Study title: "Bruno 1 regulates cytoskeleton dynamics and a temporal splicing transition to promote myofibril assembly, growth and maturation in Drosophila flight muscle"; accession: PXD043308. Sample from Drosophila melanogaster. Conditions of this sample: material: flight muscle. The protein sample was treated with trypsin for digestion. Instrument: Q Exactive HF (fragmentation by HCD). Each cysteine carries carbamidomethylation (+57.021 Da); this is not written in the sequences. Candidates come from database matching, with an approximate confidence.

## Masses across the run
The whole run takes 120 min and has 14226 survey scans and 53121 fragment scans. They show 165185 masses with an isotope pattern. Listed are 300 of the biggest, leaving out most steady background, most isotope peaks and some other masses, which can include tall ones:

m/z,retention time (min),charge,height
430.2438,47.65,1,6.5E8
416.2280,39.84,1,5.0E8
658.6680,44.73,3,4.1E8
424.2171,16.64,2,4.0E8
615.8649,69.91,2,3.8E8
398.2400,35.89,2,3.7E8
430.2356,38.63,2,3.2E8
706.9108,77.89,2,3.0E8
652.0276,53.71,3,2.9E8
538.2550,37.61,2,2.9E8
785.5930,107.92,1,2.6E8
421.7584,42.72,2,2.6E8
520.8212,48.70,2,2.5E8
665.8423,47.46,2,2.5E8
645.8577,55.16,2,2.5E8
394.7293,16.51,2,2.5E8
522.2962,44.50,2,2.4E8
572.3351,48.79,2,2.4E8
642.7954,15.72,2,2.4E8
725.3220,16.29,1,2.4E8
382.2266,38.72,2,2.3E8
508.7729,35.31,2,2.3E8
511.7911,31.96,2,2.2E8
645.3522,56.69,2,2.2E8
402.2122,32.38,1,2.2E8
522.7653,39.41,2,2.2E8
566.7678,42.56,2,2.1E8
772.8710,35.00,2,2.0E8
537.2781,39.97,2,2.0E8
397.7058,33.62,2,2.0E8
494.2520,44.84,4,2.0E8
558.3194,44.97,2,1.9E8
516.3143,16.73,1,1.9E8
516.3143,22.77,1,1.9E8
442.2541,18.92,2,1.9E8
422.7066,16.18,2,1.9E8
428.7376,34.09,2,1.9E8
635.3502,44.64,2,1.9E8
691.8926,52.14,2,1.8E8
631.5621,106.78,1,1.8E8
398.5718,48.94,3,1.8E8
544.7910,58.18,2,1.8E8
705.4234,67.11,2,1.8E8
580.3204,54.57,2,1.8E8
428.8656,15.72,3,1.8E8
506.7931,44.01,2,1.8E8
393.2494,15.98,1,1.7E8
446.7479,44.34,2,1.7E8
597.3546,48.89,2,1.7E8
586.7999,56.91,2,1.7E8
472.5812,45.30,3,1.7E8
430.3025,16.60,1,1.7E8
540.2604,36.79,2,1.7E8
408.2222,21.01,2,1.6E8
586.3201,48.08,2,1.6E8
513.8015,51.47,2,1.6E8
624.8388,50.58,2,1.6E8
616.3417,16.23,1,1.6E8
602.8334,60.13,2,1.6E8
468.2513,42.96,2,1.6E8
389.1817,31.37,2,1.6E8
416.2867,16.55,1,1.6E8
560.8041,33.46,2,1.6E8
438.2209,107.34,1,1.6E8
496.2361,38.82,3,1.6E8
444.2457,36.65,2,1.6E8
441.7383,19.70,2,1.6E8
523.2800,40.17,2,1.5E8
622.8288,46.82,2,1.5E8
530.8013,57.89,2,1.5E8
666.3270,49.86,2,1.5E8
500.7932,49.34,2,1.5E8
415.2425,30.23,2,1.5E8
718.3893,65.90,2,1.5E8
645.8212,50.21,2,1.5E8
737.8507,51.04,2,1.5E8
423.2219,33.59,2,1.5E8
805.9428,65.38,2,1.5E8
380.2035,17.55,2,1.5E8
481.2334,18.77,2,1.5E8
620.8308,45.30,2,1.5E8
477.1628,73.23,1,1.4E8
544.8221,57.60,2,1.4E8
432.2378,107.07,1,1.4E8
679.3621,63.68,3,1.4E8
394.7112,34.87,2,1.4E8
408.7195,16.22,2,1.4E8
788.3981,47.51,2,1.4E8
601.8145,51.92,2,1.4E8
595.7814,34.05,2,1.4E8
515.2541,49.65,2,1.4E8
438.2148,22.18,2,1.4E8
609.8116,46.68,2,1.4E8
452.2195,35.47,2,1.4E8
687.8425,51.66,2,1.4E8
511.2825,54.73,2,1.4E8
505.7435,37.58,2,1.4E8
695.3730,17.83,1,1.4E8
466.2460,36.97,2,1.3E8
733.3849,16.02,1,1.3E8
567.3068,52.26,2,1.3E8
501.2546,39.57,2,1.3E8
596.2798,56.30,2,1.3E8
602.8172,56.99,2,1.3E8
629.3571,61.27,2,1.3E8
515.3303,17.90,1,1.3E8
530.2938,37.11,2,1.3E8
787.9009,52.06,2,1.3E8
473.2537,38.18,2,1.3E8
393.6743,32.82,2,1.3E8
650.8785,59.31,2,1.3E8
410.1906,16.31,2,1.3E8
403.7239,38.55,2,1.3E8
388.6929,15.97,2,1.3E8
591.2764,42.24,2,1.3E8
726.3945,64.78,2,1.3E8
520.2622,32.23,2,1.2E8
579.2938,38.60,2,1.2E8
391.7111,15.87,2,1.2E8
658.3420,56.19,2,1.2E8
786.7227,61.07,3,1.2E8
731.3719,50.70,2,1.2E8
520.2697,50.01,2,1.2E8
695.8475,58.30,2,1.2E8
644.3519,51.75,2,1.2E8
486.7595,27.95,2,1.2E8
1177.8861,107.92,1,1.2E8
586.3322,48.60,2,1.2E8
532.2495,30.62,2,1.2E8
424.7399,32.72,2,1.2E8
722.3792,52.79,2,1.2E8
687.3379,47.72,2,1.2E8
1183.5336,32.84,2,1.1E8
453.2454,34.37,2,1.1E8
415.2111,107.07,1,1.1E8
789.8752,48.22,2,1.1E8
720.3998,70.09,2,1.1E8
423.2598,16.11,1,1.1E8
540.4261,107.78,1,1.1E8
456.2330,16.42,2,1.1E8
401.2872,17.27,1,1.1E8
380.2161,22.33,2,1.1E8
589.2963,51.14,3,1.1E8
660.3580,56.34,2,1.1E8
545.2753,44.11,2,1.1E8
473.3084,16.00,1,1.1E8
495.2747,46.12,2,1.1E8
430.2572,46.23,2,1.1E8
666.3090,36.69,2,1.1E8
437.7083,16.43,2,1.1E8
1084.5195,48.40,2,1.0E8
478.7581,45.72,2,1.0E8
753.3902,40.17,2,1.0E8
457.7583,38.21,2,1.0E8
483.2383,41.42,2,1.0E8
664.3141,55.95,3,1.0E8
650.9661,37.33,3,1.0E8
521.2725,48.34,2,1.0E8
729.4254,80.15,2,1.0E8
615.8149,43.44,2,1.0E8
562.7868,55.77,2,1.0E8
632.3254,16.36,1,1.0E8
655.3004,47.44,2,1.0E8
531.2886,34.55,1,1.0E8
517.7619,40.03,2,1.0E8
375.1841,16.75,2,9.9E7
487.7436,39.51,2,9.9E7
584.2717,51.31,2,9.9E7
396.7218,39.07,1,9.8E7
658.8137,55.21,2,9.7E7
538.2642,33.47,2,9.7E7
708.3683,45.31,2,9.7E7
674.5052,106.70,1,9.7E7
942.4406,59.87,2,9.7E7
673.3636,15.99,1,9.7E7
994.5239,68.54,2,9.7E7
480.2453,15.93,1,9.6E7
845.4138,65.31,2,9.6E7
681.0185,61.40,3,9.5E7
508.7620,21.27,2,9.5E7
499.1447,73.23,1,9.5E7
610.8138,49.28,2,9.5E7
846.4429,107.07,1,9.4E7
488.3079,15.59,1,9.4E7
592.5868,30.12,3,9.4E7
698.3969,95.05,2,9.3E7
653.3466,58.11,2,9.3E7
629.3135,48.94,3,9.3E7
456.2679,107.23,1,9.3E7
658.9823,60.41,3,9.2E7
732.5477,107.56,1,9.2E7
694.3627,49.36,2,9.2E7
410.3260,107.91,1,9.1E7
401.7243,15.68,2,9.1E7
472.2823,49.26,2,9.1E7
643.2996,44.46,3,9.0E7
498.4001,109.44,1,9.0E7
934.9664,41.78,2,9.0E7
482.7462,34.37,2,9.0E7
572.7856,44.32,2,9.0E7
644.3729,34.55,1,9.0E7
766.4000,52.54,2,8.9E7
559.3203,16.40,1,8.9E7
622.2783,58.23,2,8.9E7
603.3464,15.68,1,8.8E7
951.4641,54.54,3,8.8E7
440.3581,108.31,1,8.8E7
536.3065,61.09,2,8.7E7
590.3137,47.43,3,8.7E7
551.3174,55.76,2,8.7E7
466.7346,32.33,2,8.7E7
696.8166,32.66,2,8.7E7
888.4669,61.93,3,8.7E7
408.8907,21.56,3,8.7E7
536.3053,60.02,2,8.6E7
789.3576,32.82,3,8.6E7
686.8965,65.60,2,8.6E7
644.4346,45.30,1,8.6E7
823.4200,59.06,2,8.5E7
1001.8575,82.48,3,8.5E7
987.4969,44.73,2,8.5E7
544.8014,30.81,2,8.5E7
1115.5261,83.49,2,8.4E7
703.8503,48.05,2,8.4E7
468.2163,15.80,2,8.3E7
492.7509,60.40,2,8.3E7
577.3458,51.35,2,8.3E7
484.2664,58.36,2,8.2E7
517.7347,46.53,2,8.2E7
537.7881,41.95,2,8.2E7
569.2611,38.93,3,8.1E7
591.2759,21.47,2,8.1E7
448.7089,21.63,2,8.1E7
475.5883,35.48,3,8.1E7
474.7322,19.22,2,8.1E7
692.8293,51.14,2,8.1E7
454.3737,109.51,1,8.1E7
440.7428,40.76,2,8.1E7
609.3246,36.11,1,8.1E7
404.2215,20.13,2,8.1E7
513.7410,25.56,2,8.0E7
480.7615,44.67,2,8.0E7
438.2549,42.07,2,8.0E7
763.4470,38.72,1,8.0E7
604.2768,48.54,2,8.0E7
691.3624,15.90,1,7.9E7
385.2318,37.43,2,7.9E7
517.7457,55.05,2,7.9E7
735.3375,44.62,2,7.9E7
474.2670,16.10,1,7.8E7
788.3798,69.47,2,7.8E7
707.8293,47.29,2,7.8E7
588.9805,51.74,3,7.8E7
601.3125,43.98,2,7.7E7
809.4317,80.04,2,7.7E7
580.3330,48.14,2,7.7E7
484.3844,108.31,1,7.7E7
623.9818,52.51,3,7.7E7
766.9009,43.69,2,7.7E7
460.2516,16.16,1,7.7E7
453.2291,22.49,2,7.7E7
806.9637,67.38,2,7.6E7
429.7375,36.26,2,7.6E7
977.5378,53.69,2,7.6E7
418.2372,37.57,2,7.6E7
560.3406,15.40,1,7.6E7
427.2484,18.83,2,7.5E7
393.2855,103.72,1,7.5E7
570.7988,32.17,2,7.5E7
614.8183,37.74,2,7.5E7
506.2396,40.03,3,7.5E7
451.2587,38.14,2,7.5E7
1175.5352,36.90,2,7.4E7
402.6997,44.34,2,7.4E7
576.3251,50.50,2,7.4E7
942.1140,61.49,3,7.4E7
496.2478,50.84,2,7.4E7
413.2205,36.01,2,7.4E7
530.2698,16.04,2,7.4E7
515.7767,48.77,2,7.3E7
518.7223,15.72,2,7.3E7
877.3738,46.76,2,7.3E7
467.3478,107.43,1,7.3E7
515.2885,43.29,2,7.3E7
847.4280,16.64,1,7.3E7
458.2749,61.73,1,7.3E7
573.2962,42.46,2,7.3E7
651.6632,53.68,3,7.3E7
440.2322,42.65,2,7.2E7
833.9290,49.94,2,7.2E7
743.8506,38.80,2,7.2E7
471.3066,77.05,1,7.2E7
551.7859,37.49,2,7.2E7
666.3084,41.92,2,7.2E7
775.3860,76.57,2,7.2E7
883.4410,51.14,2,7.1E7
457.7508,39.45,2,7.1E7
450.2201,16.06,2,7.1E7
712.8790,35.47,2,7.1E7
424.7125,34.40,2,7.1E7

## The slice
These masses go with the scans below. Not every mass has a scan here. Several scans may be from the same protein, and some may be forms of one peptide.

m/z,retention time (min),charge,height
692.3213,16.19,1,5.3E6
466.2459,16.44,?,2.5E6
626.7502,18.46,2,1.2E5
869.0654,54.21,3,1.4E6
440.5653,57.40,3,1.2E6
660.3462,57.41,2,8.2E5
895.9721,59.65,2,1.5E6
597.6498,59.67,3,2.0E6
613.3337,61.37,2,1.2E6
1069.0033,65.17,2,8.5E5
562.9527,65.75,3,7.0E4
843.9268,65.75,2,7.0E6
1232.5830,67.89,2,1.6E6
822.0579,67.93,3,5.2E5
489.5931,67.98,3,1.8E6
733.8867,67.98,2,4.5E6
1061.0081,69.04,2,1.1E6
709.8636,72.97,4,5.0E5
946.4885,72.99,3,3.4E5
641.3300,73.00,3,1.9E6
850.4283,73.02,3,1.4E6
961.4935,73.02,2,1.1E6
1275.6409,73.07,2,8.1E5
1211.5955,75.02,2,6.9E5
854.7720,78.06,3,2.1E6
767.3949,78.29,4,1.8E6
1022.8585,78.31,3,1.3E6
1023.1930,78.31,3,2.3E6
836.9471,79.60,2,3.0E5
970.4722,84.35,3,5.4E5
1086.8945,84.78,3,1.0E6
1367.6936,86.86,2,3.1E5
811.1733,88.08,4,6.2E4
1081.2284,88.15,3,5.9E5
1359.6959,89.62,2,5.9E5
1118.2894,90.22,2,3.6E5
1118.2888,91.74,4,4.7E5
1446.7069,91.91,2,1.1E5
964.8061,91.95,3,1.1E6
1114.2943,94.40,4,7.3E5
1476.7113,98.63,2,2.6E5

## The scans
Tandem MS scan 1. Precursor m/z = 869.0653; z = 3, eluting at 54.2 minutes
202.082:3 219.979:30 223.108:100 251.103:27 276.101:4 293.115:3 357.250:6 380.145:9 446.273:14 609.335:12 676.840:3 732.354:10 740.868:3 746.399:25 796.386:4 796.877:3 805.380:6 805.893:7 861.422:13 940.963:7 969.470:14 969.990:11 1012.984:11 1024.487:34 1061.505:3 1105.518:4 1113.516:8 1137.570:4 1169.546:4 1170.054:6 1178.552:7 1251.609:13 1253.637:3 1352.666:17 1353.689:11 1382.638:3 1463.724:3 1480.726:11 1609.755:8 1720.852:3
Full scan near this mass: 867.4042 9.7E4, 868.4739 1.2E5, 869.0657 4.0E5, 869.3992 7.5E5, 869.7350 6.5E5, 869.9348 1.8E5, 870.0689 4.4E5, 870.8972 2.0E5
Annotated peaks: y_4 446.273, y_5 609.335, y_6 746.399, y_7 861.422, y_8 1024.487, y_9 1137.570, y_10 1251.609, y_11 1352.666, y_11++ 676.840, y_12 1480.726, y_12++ 740.868, y_13 1609.755, y_13++ 805.380, y_16++ 940.963, y_17++ 969.470, y_18++ 1012.984, y_20++ 1113.516, b_2 251.103, b_3 380.145, y_12-NH3++ 732.354, y_13-H2O++ 796.386, y_13-NH3++ 796.877, y_19-NH3++ 1061.505, y_21-NH3++ 1169.546, a_2 223.108, internal SN 202.082, internal YE 293.115, y_21-NH3++ isotope 1170.054
Top candidate: SYESNSGGTLEQTNIYDHYGTLR
Estimated probability: 0.99
Other contenders: none found

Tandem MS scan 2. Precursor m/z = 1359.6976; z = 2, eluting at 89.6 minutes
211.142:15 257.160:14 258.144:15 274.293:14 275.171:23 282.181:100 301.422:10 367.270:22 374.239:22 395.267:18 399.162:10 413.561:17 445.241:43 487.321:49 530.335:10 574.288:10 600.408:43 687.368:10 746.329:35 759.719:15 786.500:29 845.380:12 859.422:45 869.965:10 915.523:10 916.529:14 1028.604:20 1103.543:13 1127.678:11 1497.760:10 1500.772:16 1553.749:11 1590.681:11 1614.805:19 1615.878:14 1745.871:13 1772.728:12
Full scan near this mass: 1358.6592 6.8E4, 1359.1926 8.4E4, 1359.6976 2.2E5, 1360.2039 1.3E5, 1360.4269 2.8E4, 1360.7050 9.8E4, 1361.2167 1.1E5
Annotated peaks: y_2 275.171, y_3 374.239, y_4 487.321, y_5 600.408, y_6 786.500, y_7 915.523, y_8 1028.604, y_9 1127.678, y_12 1500.772, y_14 1745.871, b_2 211.142, b_3 282.181, b_4 395.267, b_6 687.368, b_8 859.422, b_10 1103.543, b_14 1590.681, y_2-H2O 257.160, y_2-NH3 258.144, a_4 367.270, internal PALY 445.241, internal PALYE 574.288, y_7 isotope 916.529
Top candidate: IPALYEGDLMNEDEVLEWLLVQK at M+1
Estimated probability: 0.99
Other contenders: none found

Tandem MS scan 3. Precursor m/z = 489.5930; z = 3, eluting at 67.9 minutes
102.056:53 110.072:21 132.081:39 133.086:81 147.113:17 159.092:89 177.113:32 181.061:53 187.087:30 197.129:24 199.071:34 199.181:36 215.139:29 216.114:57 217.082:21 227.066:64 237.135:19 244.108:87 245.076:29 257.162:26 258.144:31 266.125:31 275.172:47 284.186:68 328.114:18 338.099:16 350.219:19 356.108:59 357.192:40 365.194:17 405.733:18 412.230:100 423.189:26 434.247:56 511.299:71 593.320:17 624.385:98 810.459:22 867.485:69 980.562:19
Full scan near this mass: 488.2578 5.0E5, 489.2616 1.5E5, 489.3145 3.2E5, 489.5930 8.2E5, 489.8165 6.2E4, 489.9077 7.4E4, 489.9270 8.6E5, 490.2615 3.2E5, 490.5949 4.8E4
Annotated peaks: y_1 147.113, y_2 275.172, y_3 412.230, y_4 511.299, y_5 624.385, y_6 810.459, y_6++ 405.733, y_7 867.485, y_7++ 434.247, y_8 980.562, b_2 245.076, y_2-H2O 257.162, y_2-NH3 258.144, b_2-H2O 227.066, b_3-H2O 356.108, a_1 102.056, a_2 217.082, internal GW-CO 216.114, internal VH 237.135, internal GW 244.108, internal HQ 266.125, internal LVH 350.219, internal LGW 357.192, internal VHQ 365.194, imm H 110.072, imm W 159.092
Top candidate: EDELLGWLVHQK
Estimated probability: 0.99
Other contenders: none found

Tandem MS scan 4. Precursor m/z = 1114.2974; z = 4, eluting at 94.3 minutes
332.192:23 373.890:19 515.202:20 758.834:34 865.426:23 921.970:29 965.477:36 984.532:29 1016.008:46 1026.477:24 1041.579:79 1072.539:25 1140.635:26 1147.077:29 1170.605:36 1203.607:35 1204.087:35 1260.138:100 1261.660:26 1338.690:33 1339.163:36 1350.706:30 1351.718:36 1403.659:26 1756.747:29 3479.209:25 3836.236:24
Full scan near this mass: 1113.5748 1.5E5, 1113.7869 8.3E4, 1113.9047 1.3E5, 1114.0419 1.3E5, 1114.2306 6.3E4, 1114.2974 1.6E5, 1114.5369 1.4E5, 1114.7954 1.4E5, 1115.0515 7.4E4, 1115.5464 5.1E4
Annotated peaks: y_3 332.192, y_10 1170.605, y_15++ 865.426, y_16++ 921.970, y_17++ 965.477, y_18++ 1016.008, y_19++ 1072.539, y_21++ 1203.607, y_22++ 1260.138
Top candidate: EKEPIIYDGDLMDEEGVLDFLTSLEAMDLPDRIEEVNAK at M+2
Estimated probability: 0.60
Other contenders: none found

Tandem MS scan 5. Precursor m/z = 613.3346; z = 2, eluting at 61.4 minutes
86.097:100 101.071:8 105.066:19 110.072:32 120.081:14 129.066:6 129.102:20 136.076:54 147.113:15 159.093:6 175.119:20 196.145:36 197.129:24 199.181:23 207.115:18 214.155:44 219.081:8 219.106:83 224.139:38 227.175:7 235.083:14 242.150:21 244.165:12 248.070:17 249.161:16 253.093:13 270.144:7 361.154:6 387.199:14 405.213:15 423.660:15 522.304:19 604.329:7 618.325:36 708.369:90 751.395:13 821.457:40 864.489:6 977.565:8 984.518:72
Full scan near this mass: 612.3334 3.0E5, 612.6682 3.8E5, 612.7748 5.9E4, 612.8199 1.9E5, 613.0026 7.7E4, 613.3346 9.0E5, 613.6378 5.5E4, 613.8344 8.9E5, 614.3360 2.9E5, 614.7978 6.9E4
Annotated peaks: y_1 175.119, y_4 522.304, y_6 708.369, y_7 821.457, y_8 984.518, b_2 242.150, b_3 405.213, b_2-H2O 224.139, a_1 101.071, a_2 214.155, parent-H2O++ 604.329, imm L/I 86.097, imm F 120.081, imm Y 136.076
Top candidate: QLYIGEVFTR
Estimated probability: 0.99
Other contenders: none found
Probably co-isolated: SCLLLQFTDK [z=2] - y_1 147.113, b_2 248.070, b_3 361.154, y_6 751.395, y_7 864.489, y_8 977.565

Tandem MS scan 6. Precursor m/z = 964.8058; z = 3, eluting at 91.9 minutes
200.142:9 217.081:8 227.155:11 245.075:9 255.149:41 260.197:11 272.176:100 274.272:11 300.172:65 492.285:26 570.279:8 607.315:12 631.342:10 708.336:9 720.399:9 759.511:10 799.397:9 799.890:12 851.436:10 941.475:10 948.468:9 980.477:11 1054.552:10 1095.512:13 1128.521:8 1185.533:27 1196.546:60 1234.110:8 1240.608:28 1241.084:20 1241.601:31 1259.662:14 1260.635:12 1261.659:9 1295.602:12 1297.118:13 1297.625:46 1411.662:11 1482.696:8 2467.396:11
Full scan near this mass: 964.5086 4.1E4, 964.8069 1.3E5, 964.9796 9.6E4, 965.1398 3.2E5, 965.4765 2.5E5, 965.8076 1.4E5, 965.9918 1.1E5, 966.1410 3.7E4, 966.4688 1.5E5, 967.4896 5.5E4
Annotated peaks: y_2 260.197, y_4 492.285, y_5 607.315, y_6 720.399, y_7 851.436, y_8 980.477, y_9 1095.512, y_10 1196.546, y_11 1295.602, y_22++ 1297.118, b_2 300.172, b_10 1240.608, b_13++ 799.397, b_16-NH3++ 948.468, a_2 272.176, internal TD 217.081, internal DE 245.075, b_10 isotope 1241.601
Top candidate: WLLGQLERDEIEDVTDEMLDTMIK
Estimated probability: 0.90
Other contenders: none found

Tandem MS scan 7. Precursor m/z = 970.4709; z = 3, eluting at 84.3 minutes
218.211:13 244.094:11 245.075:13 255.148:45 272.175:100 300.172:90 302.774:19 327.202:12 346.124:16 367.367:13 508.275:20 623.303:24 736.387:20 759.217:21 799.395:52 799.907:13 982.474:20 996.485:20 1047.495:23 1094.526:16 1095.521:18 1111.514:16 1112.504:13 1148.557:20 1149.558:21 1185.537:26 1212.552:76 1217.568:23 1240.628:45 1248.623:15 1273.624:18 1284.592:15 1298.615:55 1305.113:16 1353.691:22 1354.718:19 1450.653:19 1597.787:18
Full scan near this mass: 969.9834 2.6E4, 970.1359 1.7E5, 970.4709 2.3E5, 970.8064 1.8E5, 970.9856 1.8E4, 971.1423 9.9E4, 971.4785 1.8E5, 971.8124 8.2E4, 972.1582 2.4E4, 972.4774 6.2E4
Annotated peaks: y_4 508.275, y_5 623.303, y_6 736.387, y_8 996.485, y_9 1111.514, y_10 1212.552, y_22++ 1305.113, b_2 300.172, b_10 1240.628, b_11 1353.691, b_13 1597.787, b_13++ 799.395, y_9-CH4SO 1047.495, a_2 272.175, internal DE 245.075, internal TDE 346.124
Top candidate: WLLGQLERDEIEDVTDEMLDTM(+15.99)IK at M+1
Estimated probability: 0.90
Other contenders: none found

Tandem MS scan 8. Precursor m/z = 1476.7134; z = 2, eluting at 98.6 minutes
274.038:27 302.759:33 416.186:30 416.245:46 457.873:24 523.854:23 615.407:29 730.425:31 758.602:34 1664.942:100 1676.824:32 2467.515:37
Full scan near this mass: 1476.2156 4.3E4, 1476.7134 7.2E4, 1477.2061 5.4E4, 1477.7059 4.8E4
Annotated peaks: y_5 615.407, y_6 730.425, y_14 1676.824
Top candidate: WLTDQTSSDQIEDITDEMLDLIIEK at M+1
Estimated probability: 0.60
Other contenders: none found

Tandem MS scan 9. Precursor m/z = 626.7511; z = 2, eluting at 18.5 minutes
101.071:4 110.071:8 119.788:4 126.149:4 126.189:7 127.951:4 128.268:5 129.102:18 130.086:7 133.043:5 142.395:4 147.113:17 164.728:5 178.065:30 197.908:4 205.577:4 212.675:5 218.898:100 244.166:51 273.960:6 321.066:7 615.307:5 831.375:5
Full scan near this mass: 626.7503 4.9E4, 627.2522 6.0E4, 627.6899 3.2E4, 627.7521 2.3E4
Annotated peaks: y_1 147.113, y_2 244.166, y_6 615.307, y_8 831.375, b_2 321.066, y_1-H2O 129.102, y_1-NH3 130.086, a_1 133.043
Top candidate: CCTTDAANDPK
Estimated probability: 0.99
Other contenders: none found

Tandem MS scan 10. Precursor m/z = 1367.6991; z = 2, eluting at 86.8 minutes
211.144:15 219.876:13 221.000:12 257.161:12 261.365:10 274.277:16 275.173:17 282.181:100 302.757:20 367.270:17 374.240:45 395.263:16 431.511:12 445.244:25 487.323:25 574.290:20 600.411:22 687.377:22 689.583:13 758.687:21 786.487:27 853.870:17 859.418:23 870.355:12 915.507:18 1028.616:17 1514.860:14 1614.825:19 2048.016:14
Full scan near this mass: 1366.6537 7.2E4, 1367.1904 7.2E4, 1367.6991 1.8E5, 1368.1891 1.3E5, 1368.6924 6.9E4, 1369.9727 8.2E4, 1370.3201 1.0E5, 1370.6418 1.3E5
Annotated peaks: y_2 275.173, y_3 374.240, y_4 487.323, y_5 600.411, y_6 786.487, y_8 1028.616, y_13 1614.825, b_2 211.144, b_3 282.181, b_4 395.263, b_6 687.377, b_8 859.418, y_2-H2O 257.161, a_4 367.270, internal PALY 445.244, internal PALYE 574.290
Top candidate: IPALYEGDLM(+15.99)NEDEVLEWLLVQK at M+1
Estimated probability: 0.95
Other contenders: none found

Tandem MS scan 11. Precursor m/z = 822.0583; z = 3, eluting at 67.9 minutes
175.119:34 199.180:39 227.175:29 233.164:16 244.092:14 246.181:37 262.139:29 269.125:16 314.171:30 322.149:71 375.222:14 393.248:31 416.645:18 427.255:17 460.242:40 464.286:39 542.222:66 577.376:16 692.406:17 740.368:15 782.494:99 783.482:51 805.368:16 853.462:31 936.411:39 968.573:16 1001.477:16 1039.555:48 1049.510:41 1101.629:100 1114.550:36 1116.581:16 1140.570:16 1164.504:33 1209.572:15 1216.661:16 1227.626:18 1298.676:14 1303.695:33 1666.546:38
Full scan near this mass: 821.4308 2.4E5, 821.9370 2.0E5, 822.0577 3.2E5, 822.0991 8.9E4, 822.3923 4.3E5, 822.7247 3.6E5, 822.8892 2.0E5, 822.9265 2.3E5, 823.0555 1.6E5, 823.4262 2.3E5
Annotated peaks: y_2 246.181, y_3 393.248, y_4 464.286, y_5 577.376, y_6 692.406, y_9 1049.510, y_10 1209.572, b_2 227.175, b_4 427.255, a_2 199.180, internal LAE 314.171
Top candidate: ILAELENIDDECDQNDIAFVK
Estimated probability: 0.90
Other contenders: none found

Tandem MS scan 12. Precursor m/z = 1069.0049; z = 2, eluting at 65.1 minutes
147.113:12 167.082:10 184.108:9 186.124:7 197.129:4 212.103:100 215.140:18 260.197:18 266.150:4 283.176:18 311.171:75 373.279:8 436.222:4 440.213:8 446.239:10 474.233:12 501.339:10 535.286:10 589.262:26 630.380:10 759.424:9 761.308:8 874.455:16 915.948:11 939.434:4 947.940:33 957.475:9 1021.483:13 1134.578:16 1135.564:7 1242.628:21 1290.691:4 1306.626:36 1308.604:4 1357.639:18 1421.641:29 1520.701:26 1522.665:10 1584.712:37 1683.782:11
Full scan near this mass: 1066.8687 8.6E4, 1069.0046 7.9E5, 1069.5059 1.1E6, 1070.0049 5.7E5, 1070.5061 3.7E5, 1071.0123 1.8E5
Annotated peaks: y_1 147.113, y_2 260.197, y_3 373.279, y_4 501.339, y_5 630.380, y_6 759.424, y_7 874.455, y_8 1021.483, y_9 1134.578, y_11 1306.626, y_12 1421.641, y_13 1584.712, y_14 1683.782, y_16++ 947.940, y_11-CH4SO 1242.628, y_12-CH4SO 1357.639, y_16-CH4SO++ 915.948, y_16-NH3++ 939.434, b_4-H2O 436.222, b_5-H2O 535.286, a_2 215.140, internal PN-CO 184.108, internal PN 212.103, internal PNV 311.171, internal PNVY 474.233, internal PNVYD 589.262
Top candidate: EIPNVYDGDLM(+15.99)DEEQILK
Estimated probability: 0.99
Other contenders: none found

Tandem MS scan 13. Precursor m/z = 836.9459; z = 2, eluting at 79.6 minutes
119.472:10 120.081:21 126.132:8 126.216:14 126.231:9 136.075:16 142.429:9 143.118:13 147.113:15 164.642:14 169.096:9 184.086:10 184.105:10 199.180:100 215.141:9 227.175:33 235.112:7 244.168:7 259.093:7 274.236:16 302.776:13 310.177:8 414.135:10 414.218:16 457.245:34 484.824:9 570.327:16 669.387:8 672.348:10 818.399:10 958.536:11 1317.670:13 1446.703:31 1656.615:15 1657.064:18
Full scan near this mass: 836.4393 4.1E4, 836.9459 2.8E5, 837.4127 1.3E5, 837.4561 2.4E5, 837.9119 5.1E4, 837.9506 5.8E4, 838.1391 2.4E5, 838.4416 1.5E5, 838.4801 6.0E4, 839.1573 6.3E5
Annotated peaks: y_1 147.113, y_2 310.177, y_3 457.245, y_4 570.327, y_5 669.387, y_11 1317.670, y_12 1446.703, b_2 227.175, a_2 199.180, imm F 120.081, imm Y 136.075
Top candidate: IIEDTDFVAVLFYK
Estimated probability: 0.99
Other contenders: none found

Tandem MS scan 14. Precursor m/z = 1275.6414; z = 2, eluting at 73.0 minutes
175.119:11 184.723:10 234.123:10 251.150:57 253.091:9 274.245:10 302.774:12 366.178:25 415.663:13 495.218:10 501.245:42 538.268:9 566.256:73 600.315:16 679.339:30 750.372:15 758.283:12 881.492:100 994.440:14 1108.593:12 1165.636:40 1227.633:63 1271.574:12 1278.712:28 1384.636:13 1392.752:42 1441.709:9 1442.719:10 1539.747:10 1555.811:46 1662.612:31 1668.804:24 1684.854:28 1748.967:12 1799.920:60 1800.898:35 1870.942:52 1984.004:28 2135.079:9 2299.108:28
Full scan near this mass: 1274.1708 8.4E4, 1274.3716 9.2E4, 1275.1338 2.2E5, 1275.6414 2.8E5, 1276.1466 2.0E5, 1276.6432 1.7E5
Annotated peaks: y_1 175.119, y_3 501.245, y_4 600.315, y_7 881.492, y_9 1108.593, y_10 1165.636, y_11 1278.712, y_12 1392.752, y_13 1555.811, y_14 1684.854, y_15 1799.920, y_16 1870.942, y_17 1984.004, y_20 2299.108, b_2 251.150, b_3 366.178, b_4 495.218, b_5 566.256, b_6 679.339, b_7 750.372, b_9 994.440, b_11 1271.574, b_12 1384.636, b_15 1668.804, internal HD 253.091
Top candidate: IHDEALADEYNLGNLPALVYYR at M+1
Estimated probability: 0.99
Other contenders: none found

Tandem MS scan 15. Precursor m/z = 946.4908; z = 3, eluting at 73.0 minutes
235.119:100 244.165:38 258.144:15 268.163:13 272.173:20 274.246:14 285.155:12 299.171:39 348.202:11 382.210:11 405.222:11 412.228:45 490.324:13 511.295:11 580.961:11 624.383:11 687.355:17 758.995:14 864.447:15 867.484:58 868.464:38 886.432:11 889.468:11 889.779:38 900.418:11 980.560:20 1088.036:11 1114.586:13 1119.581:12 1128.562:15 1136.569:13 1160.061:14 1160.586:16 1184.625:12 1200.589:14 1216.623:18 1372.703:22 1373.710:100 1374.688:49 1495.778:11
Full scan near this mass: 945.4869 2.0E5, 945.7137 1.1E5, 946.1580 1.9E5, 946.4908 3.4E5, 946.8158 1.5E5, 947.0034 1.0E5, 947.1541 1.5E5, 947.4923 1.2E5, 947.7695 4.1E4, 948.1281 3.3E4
Annotated peaks: y_3 412.228, y_4 511.295, y_5 624.383, y_7 867.484, y_8 980.560, y_19++ 1160.061, y_20++ 1216.623, b_3 268.163, b_4 405.222, y_2-NH3 258.144, internal IPH 348.202
Top candidate: GIPHIYEGDLM(+15.99)KEDELLGWLVHQK at M+1
Estimated probability: 0.90
Other contenders: none found

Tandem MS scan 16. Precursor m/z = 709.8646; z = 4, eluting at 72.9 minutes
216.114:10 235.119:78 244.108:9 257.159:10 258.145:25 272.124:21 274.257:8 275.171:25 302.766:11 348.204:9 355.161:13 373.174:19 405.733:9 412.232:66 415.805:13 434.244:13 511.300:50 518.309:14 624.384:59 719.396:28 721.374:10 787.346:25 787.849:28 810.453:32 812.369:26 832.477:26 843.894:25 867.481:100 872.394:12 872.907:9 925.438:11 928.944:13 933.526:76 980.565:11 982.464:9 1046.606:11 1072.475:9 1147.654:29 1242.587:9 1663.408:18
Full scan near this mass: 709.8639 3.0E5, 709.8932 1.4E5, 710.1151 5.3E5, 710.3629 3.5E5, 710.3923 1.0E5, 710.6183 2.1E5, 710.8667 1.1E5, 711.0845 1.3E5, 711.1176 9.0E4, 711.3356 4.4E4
Compared with scan 3, the neutral mass is about 1369.67 Da heavier. Shared peaks include scan 3's y_3, y_4, y_5, y_6, y_6++, y_7, y_7++ and y_8.
Annotated peaks: y_2 275.171, y_3 412.232, y_4 511.300, y_5 624.384, y_6 810.453, y_6++ 405.733, y_7 867.481, y_7++ 434.244, y_8 980.565, b_5 518.309, b_9 982.464, b_11 1242.587, b_15++ 872.394, b_16++ 928.944, y_2-H2O 257.159, y_2-NH3 258.145, internal GW-CO 216.114, internal PH 235.119, internal GW 244.108, internal IPH 348.204
Top candidate: GIPHIYEGDLM(+15.99)KEDELLGWLVHQK
Estimated probability: 0.90
Other contenders: none found
Probably co-isolated: DGVTLTLSTLVDGK [z=2] - b_3 272.124, b_4 373.174, y_7 719.396, y_8 832.477, y_9 933.526, y_10 1046.606, y_11 1147.654

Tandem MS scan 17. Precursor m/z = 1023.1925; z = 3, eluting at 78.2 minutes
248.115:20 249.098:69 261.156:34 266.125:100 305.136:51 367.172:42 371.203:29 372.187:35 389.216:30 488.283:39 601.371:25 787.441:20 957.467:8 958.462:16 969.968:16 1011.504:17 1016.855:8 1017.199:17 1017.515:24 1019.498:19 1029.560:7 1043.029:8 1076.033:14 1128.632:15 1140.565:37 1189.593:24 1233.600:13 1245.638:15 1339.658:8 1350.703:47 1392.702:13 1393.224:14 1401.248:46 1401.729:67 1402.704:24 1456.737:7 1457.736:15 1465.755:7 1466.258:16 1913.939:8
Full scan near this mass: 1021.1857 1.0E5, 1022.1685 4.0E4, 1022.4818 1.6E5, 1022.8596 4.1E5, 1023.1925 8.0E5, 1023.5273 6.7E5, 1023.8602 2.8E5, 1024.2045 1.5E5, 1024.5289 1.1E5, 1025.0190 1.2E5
Annotated peaks: y_2 261.156, y_3 389.216, y_4 488.283, y_5 601.371, y_6 787.441, y_8 1029.560, y_9 1128.632, y_17++ 1043.029, y_20++ 1245.638, y_22++ 1350.703, y_23++ 1401.248, b_2 266.125, b_3 367.172, b_16++ 969.968, b_17++ 1019.498, b_18++ 1076.033, b_19++ 1140.565, b_20++ 1233.600, b_22++ 1339.658, y_3-H2O 371.203, y_3-NH3 372.187, y_24-NH3++ 1456.737, b_2-H2O 248.115, b_2-NH3 249.098, b_12-NH3 1392.702, parent-H2O+++ 1016.855, parent-NH3+++ 1017.199
Top candidate: HQTPIIYEGELQREEDVLEWLVQNK at M+1
Estimated probability: 0.99
Other contenders: none found

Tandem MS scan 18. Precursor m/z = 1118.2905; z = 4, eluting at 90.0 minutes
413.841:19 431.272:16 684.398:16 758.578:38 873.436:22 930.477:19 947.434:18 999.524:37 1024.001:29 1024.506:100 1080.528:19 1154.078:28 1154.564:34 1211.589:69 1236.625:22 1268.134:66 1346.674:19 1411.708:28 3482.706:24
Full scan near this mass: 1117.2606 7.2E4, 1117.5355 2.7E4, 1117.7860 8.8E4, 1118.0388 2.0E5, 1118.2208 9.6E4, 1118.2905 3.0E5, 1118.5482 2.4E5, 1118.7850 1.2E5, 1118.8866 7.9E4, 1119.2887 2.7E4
Annotated peaks: y_4 431.272, y_15++ 873.436, y_19++ 1080.528, y_20++ 1154.078, y_22++ 1268.134, b_18++ 1024.001, b_21++ 1211.589, b_18++ isotope 1024.506
Top candidate: EKEPIIYDGDLMDEEGVLDFLTSLEAM(+15.99)DLPDRIEEVNAK at M+2
Estimated probability: 0.60
Other contenders: none found

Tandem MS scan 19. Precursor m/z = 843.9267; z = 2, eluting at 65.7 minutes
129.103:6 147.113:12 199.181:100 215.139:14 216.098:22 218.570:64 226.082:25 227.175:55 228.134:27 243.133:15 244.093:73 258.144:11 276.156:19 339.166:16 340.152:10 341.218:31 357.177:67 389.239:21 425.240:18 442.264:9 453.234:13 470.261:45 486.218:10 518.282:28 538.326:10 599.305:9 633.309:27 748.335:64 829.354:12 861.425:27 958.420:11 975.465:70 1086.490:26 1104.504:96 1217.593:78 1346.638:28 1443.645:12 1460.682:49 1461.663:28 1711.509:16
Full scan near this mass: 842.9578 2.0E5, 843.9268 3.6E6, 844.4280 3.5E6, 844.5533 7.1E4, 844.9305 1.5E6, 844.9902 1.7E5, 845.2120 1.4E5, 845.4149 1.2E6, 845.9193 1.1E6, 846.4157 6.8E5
Annotated peaks: y_1 147.113, y_2 276.156, y_3 389.239, y_4 518.282, y_5 633.309, y_6 748.335, y_7 861.425, y_8 975.465, y_9 1104.504, y_10 1217.593, y_11 1346.638, y_12 1460.682, b_2 227.175, b_3 341.218, b_4 470.261, y_1-H2O 129.103, y_2-H2O 258.144, y_9-H2O 1086.490, y_12-NH3 1443.645, b_4-NH3 453.234, a_2 199.181, a_4 442.264, internal EL-CO 215.139, internal NE-CO 216.098, internal NE-H2O 226.082, internal LN 228.134, internal EL 243.133, internal NE 244.093, internal LNE-H2O 339.166, internal LNE 357.177, internal NELE 486.218
Top candidate: ILNELENIDDELEK
Estimated probability: 0.99
Other contenders: none found

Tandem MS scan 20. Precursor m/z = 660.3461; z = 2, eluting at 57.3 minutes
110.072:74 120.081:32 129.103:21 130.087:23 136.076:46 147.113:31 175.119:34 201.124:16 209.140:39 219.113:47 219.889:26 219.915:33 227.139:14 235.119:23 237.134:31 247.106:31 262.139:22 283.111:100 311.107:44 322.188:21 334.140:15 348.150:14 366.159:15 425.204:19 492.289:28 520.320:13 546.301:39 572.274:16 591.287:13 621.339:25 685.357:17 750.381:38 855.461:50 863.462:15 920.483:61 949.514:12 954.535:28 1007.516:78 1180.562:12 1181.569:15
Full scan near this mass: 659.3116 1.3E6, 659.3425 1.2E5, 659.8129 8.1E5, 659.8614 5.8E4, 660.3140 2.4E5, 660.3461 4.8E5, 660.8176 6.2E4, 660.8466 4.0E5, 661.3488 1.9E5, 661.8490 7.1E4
Annotated peaks: y_1 147.113, y_2 262.139, y_3 425.204, y_4 572.274, y_5 685.357, y_7 855.461, y_8 954.535, y_9++ 546.301, b_3 366.159, y_1-H2O 129.103, y_1-NH3 130.087, b_3-H2O 348.150, imm H 110.072, imm F 120.081, imm Y 136.076
Top candidate: MPHVAVLFYDK
Estimated probability: 0.99
Other contenders: none found

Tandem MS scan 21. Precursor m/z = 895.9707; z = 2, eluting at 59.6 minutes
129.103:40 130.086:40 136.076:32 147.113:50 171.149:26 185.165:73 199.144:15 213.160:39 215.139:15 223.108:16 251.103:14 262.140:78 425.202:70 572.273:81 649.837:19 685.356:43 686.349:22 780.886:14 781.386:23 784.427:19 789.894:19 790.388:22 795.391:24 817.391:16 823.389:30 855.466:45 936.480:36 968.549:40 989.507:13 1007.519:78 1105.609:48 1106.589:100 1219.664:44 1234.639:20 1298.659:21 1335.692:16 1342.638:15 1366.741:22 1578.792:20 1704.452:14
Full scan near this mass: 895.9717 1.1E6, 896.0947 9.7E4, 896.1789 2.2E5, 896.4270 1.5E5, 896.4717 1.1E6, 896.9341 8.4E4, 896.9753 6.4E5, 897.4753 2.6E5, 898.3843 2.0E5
Annotated peaks: y_1 147.113, y_2 262.140, y_3 425.202, y_4 572.273, y_5 685.356, y_6 784.427, y_7 855.466, y_8 968.549, y_9 1105.609, y_10 1234.639, y_11 1335.692, y_13 1578.792, y_13++ 789.894, b_2 213.160, b_7 823.389, b_8 936.480, b_9 1007.519, b_10 1106.589, b_11 1219.664, b_12 1366.741, y_1-H2O 129.103, y_1-NH3 130.086, y_13-H2O++ 780.886, y_13-NH3++ 781.386, b_9-H2O 989.507, a_2 185.165, imm Y 136.076
Top candidate: LVENTEHLAVIFYDK
Estimated probability: 0.99
Other contenders: none found

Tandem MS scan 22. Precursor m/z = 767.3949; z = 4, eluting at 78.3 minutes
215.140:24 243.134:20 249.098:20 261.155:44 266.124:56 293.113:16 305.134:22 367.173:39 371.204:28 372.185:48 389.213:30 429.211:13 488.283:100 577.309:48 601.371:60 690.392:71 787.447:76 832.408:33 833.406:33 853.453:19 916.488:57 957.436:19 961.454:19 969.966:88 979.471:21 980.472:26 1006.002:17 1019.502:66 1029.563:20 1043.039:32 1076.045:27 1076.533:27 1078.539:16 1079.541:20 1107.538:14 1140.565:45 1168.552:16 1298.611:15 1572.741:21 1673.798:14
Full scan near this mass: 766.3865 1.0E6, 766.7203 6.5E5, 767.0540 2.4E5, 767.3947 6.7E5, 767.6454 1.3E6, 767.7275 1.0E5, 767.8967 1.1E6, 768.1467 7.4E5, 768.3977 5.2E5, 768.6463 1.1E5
Annotated peaks: y_2 261.155, y_3 389.213, y_4 488.283, y_5 601.371, y_6 787.447, y_7 916.488, y_8 1029.563, y_17++ 1043.039, y_18++ 1107.538, b_2 266.124, b_3 367.173, b_5 577.309, b_6 690.392, b_7 853.453, b_10 1168.552, b_16++ 969.966, b_17++ 1019.502, b_18++ 1076.045, b_19++ 1140.565, y_3-H2O 371.204, y_3-NH3 372.185, y_16-NH3++ 1006.002, b_2-NH3 249.098, b_16-NH3++ 961.454, internal EL-CO 215.140, internal EL 243.134, internal YE 293.113, internal LEW 429.211
Top candidate: HQTPIIYEGELQREEDVLEWLVQNK
Estimated probability: 0.99
Other contenders: none found
Probably co-isolated: STLTDMAIASGGIVFGDDADLVK [z=3] - y_8 832.408, b_8 833.406, y_9 979.471, y_10 1078.539

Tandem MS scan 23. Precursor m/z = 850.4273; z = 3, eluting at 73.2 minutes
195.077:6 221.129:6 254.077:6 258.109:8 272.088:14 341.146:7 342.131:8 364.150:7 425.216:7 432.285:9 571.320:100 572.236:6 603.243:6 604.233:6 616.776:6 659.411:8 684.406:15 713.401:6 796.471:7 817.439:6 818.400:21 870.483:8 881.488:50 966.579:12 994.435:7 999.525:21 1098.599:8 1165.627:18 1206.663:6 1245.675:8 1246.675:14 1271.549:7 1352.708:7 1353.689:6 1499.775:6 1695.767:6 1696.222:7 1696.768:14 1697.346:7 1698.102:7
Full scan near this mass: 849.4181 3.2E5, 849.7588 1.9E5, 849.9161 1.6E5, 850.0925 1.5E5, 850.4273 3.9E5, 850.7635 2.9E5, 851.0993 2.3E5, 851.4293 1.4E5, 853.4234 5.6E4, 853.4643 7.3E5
Annotated peaks: y_5 713.401, y_7 881.488, y_10 1165.627, b_9 994.435, b_11 1271.549
Top candidate: IHDEALADEYNLGNLPALVYYR
Estimated probability: 0.60
Other contenders: none found

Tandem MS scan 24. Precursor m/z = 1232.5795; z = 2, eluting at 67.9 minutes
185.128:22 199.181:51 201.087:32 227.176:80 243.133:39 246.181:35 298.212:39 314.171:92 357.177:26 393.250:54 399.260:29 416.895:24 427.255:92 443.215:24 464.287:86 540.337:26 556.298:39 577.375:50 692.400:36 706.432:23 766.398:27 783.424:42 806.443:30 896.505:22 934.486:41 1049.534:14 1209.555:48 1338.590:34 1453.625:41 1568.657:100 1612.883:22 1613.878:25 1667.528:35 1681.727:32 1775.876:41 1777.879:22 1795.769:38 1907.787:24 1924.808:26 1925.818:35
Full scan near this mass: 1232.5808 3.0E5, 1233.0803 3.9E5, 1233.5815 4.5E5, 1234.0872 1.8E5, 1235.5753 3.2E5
The same neutral mass as scan 11, at another charge and at about the same time. The peaks in common include scan 11's b_4, y_2, y_3, y_4, y_5, y_6, y_9 and y_10.
Annotated peaks: y_2 246.181, y_3 393.250, y_4 464.287, y_5 577.375, y_6 692.400, y_7 806.443, y_8 934.486, y_9 1049.534, y_10 1209.555, y_11 1338.590, y_12 1453.625, y_13 1568.657, y_14 1681.727, y_15 1795.769, y_16 1924.808, b_2 227.176, b_3 298.212, b_4 427.255, b_5 540.337, b_7 783.424, b_8 896.505, y_16-NH3 1907.787, b_7-NH3 766.398, a_2 199.181, a_4 399.260, internal LA 185.128, internal AE 201.087, internal EL 243.133, internal LAE 314.171, internal LEN 357.177, internal AELE 443.215, y_16 isotope 1925.818
Top candidate: ILAELENIDDECDQNDIAFVK
Estimated probability: 0.99
Other contenders: none found

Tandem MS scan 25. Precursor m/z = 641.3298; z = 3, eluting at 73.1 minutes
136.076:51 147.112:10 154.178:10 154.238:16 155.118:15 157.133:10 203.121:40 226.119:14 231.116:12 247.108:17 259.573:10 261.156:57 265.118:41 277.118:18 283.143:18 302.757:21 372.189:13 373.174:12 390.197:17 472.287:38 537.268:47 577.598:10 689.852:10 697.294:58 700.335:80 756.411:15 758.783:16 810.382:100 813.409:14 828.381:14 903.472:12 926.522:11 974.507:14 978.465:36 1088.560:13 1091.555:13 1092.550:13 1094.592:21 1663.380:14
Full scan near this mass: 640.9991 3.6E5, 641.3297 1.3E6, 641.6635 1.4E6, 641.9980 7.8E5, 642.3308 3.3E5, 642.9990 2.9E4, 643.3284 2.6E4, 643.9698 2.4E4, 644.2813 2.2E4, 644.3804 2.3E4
Annotated peaks: y_1 147.112, y_2 261.156, y_3 390.197, y_4 537.268, y_5 700.335, y_6 813.409, y_9 1094.592, b_7 828.381, y_3-H2O 372.189, y_3-NH3 373.174, b_6-H2O 697.294, b_7-H2O 810.382, b_9-H2O 978.465, b_10-H2O 1091.555, a_2 265.118, internal FE 277.118, imm Y 136.076, b_10-H2O isotope 1092.550
Top candidate: EYGLDHLPALIYFENK
Estimated probability: 0.90
Other contenders: none found

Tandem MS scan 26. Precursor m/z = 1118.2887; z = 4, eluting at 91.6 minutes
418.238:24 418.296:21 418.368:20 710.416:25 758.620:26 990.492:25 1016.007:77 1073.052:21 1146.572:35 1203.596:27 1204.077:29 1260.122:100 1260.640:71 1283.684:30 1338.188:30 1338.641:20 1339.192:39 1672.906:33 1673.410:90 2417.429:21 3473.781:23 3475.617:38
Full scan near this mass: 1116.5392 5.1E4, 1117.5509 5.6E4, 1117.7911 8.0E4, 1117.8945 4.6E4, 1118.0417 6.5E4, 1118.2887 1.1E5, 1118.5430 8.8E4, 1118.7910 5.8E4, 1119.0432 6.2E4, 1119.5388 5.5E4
Annotated peaks: y_11 1283.684, y_18++ 1016.007, y_21++ 1203.596, y_22++ 1260.122, y_24++ 1338.188, b_6 710.416
Top candidate: EKEPIIYDGDLM(+15.99)DEEGVLDFLTSLEAMDLPDRIEEVNAK at M+2
Estimated probability: 0.60
Other contenders: none found

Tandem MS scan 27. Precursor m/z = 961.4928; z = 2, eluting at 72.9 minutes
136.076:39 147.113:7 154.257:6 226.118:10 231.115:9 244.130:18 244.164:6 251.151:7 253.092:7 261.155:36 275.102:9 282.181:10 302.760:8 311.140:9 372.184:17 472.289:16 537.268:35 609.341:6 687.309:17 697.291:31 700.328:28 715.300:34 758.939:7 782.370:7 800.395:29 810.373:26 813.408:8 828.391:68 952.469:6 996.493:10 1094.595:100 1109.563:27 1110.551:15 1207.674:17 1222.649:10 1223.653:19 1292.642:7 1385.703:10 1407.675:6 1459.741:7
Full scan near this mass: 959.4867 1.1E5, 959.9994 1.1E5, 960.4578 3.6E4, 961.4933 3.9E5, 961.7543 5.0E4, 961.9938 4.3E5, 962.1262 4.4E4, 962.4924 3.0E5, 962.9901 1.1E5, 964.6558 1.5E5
Same neutral mass as scan 25, at another charge and at about the same time. The peaks in common include that scan's b_7, y_1, y_2, y_4, y_5, y_6 and y_9.
Annotated peaks: y_1 147.113, y_2 261.155, y_4 537.268, y_5 700.328, y_6 813.408, y_9 1094.595, y_10 1207.674, y_12 1459.741, b_6 715.300, b_7 828.391, b_9 996.493, b_10 1109.563, b_11 1222.649, b_12 1385.703, y_2-NH3 244.130, y_3-H2O 372.184, b_2-H2O 275.102, b_6-H2O 697.291, b_7-H2O 810.373, a_6 687.309, a_7 800.395, parent-H2O++ 952.469, internal HL 251.151, internal DH 253.092, internal LPA 282.181, internal YF 311.140, imm Y 136.076
Top candidate: EYGLDHLPALIYFENK
Estimated probability: 0.99
Other contenders: none found

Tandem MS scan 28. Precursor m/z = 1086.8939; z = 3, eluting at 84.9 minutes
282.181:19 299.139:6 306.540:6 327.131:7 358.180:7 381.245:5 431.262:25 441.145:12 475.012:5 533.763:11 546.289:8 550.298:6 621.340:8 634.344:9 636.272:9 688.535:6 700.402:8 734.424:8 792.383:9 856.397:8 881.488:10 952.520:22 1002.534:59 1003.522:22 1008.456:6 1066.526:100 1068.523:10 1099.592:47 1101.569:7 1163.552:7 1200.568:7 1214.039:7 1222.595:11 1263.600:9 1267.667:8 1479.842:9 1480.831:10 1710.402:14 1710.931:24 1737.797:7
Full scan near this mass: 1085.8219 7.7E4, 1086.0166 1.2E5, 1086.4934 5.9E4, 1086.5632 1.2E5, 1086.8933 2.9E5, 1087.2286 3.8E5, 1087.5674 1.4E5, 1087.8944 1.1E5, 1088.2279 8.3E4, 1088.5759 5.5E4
Annotated peaks: y_4 431.262, y_5 546.289, y_7 856.397, y_9 1066.526, y_9++ 533.763, y_11 1222.595, b_6 621.340, b_7 734.424, b_8 881.488, b_9 952.520, b_10 1099.592, b_10++ 550.298, b_12 1267.667, b_12++ 634.344, b_14 1479.842, y_7-CH4SO 792.383, internal PAL 282.181, internal PIM(+15.99) 358.180, internal PIM(+15.99)YD 636.272
Top candidate: LAHEIGIFAFPALVYYETGVPIM(+15.99)YDGNLK at M+1
Estimated probability: 0.90
Other contenders: none found

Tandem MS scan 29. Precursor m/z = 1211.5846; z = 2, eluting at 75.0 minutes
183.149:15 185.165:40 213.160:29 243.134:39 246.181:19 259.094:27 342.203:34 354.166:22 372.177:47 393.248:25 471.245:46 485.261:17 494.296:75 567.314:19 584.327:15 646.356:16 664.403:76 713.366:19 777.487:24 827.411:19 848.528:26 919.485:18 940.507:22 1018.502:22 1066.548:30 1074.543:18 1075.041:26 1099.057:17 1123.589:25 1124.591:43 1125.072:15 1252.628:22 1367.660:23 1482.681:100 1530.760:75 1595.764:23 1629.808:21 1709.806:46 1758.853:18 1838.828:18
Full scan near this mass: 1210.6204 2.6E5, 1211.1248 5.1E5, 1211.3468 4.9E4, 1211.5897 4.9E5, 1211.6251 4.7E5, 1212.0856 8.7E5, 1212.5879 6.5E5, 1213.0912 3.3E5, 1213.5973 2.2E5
Annotated peaks: y_2 246.181, y_3 393.248, y_4 494.296, y_6 664.403, y_7 777.487, y_8 848.528, y_10 1123.589, y_11 1252.628, y_12 1367.660, y_13 1482.681, y_14 1595.764, y_15 1709.806, y_16 1838.828, b_2 213.160, b_3 342.203, b_4 471.245, b_5 584.327, b_6 713.366, b_7 827.411, b_8 940.507, a_2 185.165, internal LE 243.134, internal EE 259.094, internal LEE-H2O 354.166, internal LEE 372.177, internal LEEL 485.261
Top candidate: VLEELENIDDECDALGITFVK
Estimated probability: 0.99
Other contenders: none found

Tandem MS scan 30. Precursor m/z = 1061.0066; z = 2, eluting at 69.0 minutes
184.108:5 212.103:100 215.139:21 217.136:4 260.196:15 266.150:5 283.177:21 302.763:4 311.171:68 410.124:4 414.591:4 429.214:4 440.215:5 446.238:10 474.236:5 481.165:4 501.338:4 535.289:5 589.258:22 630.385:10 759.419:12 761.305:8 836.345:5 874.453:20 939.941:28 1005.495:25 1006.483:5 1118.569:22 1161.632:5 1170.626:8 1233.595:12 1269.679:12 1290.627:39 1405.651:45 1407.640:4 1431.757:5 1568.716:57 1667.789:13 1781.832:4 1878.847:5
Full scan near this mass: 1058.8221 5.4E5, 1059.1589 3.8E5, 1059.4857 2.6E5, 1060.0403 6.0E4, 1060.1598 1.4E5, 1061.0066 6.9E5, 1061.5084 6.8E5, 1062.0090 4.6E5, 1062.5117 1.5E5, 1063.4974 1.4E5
Compared with scan 12, the neutral mass is about 16.00 Da lighter. Shared peaks include that scan's y_2, y_4, y_5, y_6 and y_7. Moved by the same mass: that scan's y_8 to 1005.495, y_9 to 1118.569, y_11 to 1290.627, y_12 to 1405.651, y_13 to 1568.716.
Annotated peaks: y_2 260.196, y_4 501.338, y_5 630.385, y_6 759.419, y_7 874.453, y_8 1005.495, y_9 1118.569, y_10 1233.595, y_11 1290.627, y_12 1405.651, y_13 1568.716, y_14 1667.789, y_15 1781.832, y_16 1878.847, y_16++ 939.941, b_5-H2O 535.289, a_2 215.139, internal PN-CO 184.108, internal PN 212.103, internal PNV 311.171, internal PNVY 474.236, internal PNVYD 589.258
Top candidate: EIPNVYDGDLMDEEQILK
Estimated probability: 0.99
Other contenders: none found

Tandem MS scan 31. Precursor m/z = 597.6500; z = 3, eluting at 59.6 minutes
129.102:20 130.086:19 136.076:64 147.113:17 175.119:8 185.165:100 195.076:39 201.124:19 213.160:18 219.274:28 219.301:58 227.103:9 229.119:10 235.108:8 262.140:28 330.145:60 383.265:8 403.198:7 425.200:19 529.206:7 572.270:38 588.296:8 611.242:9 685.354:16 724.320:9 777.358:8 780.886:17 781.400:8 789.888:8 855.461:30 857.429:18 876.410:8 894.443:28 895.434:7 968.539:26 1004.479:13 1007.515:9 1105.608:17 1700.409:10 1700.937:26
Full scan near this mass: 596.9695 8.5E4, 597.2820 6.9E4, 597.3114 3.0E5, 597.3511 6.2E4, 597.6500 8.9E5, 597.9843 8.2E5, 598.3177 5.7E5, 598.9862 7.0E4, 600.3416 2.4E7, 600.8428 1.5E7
The same neutral mass as scan 21, at another charge and at about the same time. The peaks in common include that scan's y_2, y_3, y_4, y_5, y_7, y_8, y_9 and y_13++.
Annotated peaks: y_1 147.113, y_2 262.140, y_3 425.200, y_4 572.270, y_5 685.354, y_7 855.461, y_8 968.539, y_9 1105.608, y_13++ 789.888, b_2 213.160, b_9 1007.515, y_1-H2O 129.102, y_1-NH3 130.086, y_13-H2O++ 780.886, b_7-H2O++ 403.198, a_2 185.165, internal VE-CO 201.124, internal VE 229.119, imm Y 136.076
Top candidate: LVENTEHLAVIFYDK
Estimated probability: 0.99
Other contenders: none found

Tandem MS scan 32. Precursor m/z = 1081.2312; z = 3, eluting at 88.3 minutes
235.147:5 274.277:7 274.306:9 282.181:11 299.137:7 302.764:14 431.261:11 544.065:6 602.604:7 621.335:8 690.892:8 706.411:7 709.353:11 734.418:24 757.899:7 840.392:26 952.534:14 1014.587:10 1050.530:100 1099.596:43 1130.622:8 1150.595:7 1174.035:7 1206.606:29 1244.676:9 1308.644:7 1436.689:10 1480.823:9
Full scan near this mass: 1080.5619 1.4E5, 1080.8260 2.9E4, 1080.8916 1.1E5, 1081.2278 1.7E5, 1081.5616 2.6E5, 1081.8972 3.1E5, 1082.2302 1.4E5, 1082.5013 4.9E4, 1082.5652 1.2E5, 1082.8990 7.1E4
Annotated peaks: y_4 431.261, y_6 709.353, y_7 840.392, y_9 1050.530, y_11 1206.606, b_6 621.335, b_7 734.418, b_9 952.534, b_10 1099.596, b_13++ 690.892, internal PAL 282.181
Top candidate: LAHEIGIFAFPALVYYETGVPIMYDGNLK
Estimated probability: 0.90
Other contenders: none found

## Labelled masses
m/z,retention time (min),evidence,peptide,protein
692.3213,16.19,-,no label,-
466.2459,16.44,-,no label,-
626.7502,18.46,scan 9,CCTTDAANDPK,Cul1
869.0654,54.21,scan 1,SYESNSGGTLEQTNIYDHYGTLR,Vago
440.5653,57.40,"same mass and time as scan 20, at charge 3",MPHVAVLFYDK,hlk
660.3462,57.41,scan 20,MPHVAVLFYDK,hlk
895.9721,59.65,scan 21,LVENTEHLAVIFYDK,hlk
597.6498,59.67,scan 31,LVENTEHLAVIFYDK,hlk
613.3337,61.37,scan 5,QLYIGEVFTR,Vago
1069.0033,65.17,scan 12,EIPNVYDGDLM(+15.99)DEEQILK,hlk
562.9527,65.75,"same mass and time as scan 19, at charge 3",ILNELENIDDELEK,hlk
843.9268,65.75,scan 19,ILNELENIDDELEK,hlk
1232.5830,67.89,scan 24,ILAELENIDDECDQNDIAFVK,hlk
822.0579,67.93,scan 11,ILAELENIDDECDQNDIAFVK,hlk
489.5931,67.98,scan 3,EDELLGWLVHQK,hlk
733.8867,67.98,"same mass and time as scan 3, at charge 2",EDELLGWLVHQK,hlk
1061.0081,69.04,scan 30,EIPNVYDGDLMDEEQILK,hlk
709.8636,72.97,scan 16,GIPHIYEGDLM(+15.99)KEDELLGWLVHQK,hlk
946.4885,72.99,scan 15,GIPHIYEGDLM(+15.99)KEDELLGWLVHQK at M+1,hlk
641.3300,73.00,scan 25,EYGLDHLPALIYFENK,hlk
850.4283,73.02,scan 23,IHDEALADEYNLGNLPALVYYR (uncertain),"hlk, if the peptide is right"
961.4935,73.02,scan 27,EYGLDHLPALIYFENK,hlk
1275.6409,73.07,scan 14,IHDEALADEYNLGNLPALVYYR at M+1,hlk
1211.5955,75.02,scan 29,VLEELENIDDECDALGITFVK,hlk
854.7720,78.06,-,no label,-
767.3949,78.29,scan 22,HQTPIIYEGELQREEDVLEWLVQNK,hlk
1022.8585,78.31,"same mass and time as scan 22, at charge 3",HQTPIIYEGELQREEDVLEWLVQNK,hlk
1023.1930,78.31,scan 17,HQTPIIYEGELQREEDVLEWLVQNK at M+1,hlk
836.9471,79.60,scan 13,IIEDTDFVAVLFYK,hlk
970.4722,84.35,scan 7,WLLGQLERDEIEDVTDEMLDTM(+15.99)IK at M+1,hlk
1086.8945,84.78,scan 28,LAHEIGIFAFPALVYYETGVPIM(+15.99)YDGNLK at M+1,a variant or close relative of hlk
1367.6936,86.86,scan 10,IPALYEGDLM(+15.99)NEDEVLEWLLVQK at M+1,hlk
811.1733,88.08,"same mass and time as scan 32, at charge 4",LAHEIGIFAFPALVYYETGVPIMYDGNLK,a variant or close relative of hlk
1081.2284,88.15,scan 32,LAHEIGIFAFPALVYYETGVPIMYDGNLK,a variant or close relative of hlk
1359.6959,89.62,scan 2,IPALYEGDLMNEDEVLEWLLVQK at M+1,hlk
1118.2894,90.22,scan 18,EKEPIIYDGDLMDEEGVLDFLTSLEAM(+15.99)DLPDRIEEVNAK at M+2 (uncertain),"hlk, if the peptide is right"
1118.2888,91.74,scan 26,EKEPIIYDGDLM(+15.99)DEEGVLDFLTSLEAMDLPDRIEEVNAK at M+2 (uncertain),"hlk, if the peptide is right"
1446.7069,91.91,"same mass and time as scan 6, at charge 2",WLLGQLERDEIEDVTDEMLDTMIK,hlk
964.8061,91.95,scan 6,WLLGQLERDEIEDVTDEMLDTMIK,hlk
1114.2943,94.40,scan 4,EKEPIIYDGDLMDEEGVLDFLTSLEAMDLPDRIEEVNAK at M+2 (uncertain),"hlk, if the peptide is right"
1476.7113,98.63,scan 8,WLTDQTSSDQIEDITDEMLDLIIEK at M+1 (uncertain),"hlk, if the peptide is right"

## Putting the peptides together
- Scans 1 and 5: 2 peptides of Protein Vago (Vago, Q9VZ35). These scans cover residues 46-55 and 108-130 of its 160 residues.
- Scans 2, 3, 6, 7, 10, 11, 12, 13, 14, 15, 16, 17, 19, 20, 21, 22, 24, 25, 27, 28, 29, 30, 31 and 32: 15 peptides of Hulk, isoform K (hlk, Q0E9N2) or of its close relatives. Scans 4, 8, 18, 23 and 26 may belong here too.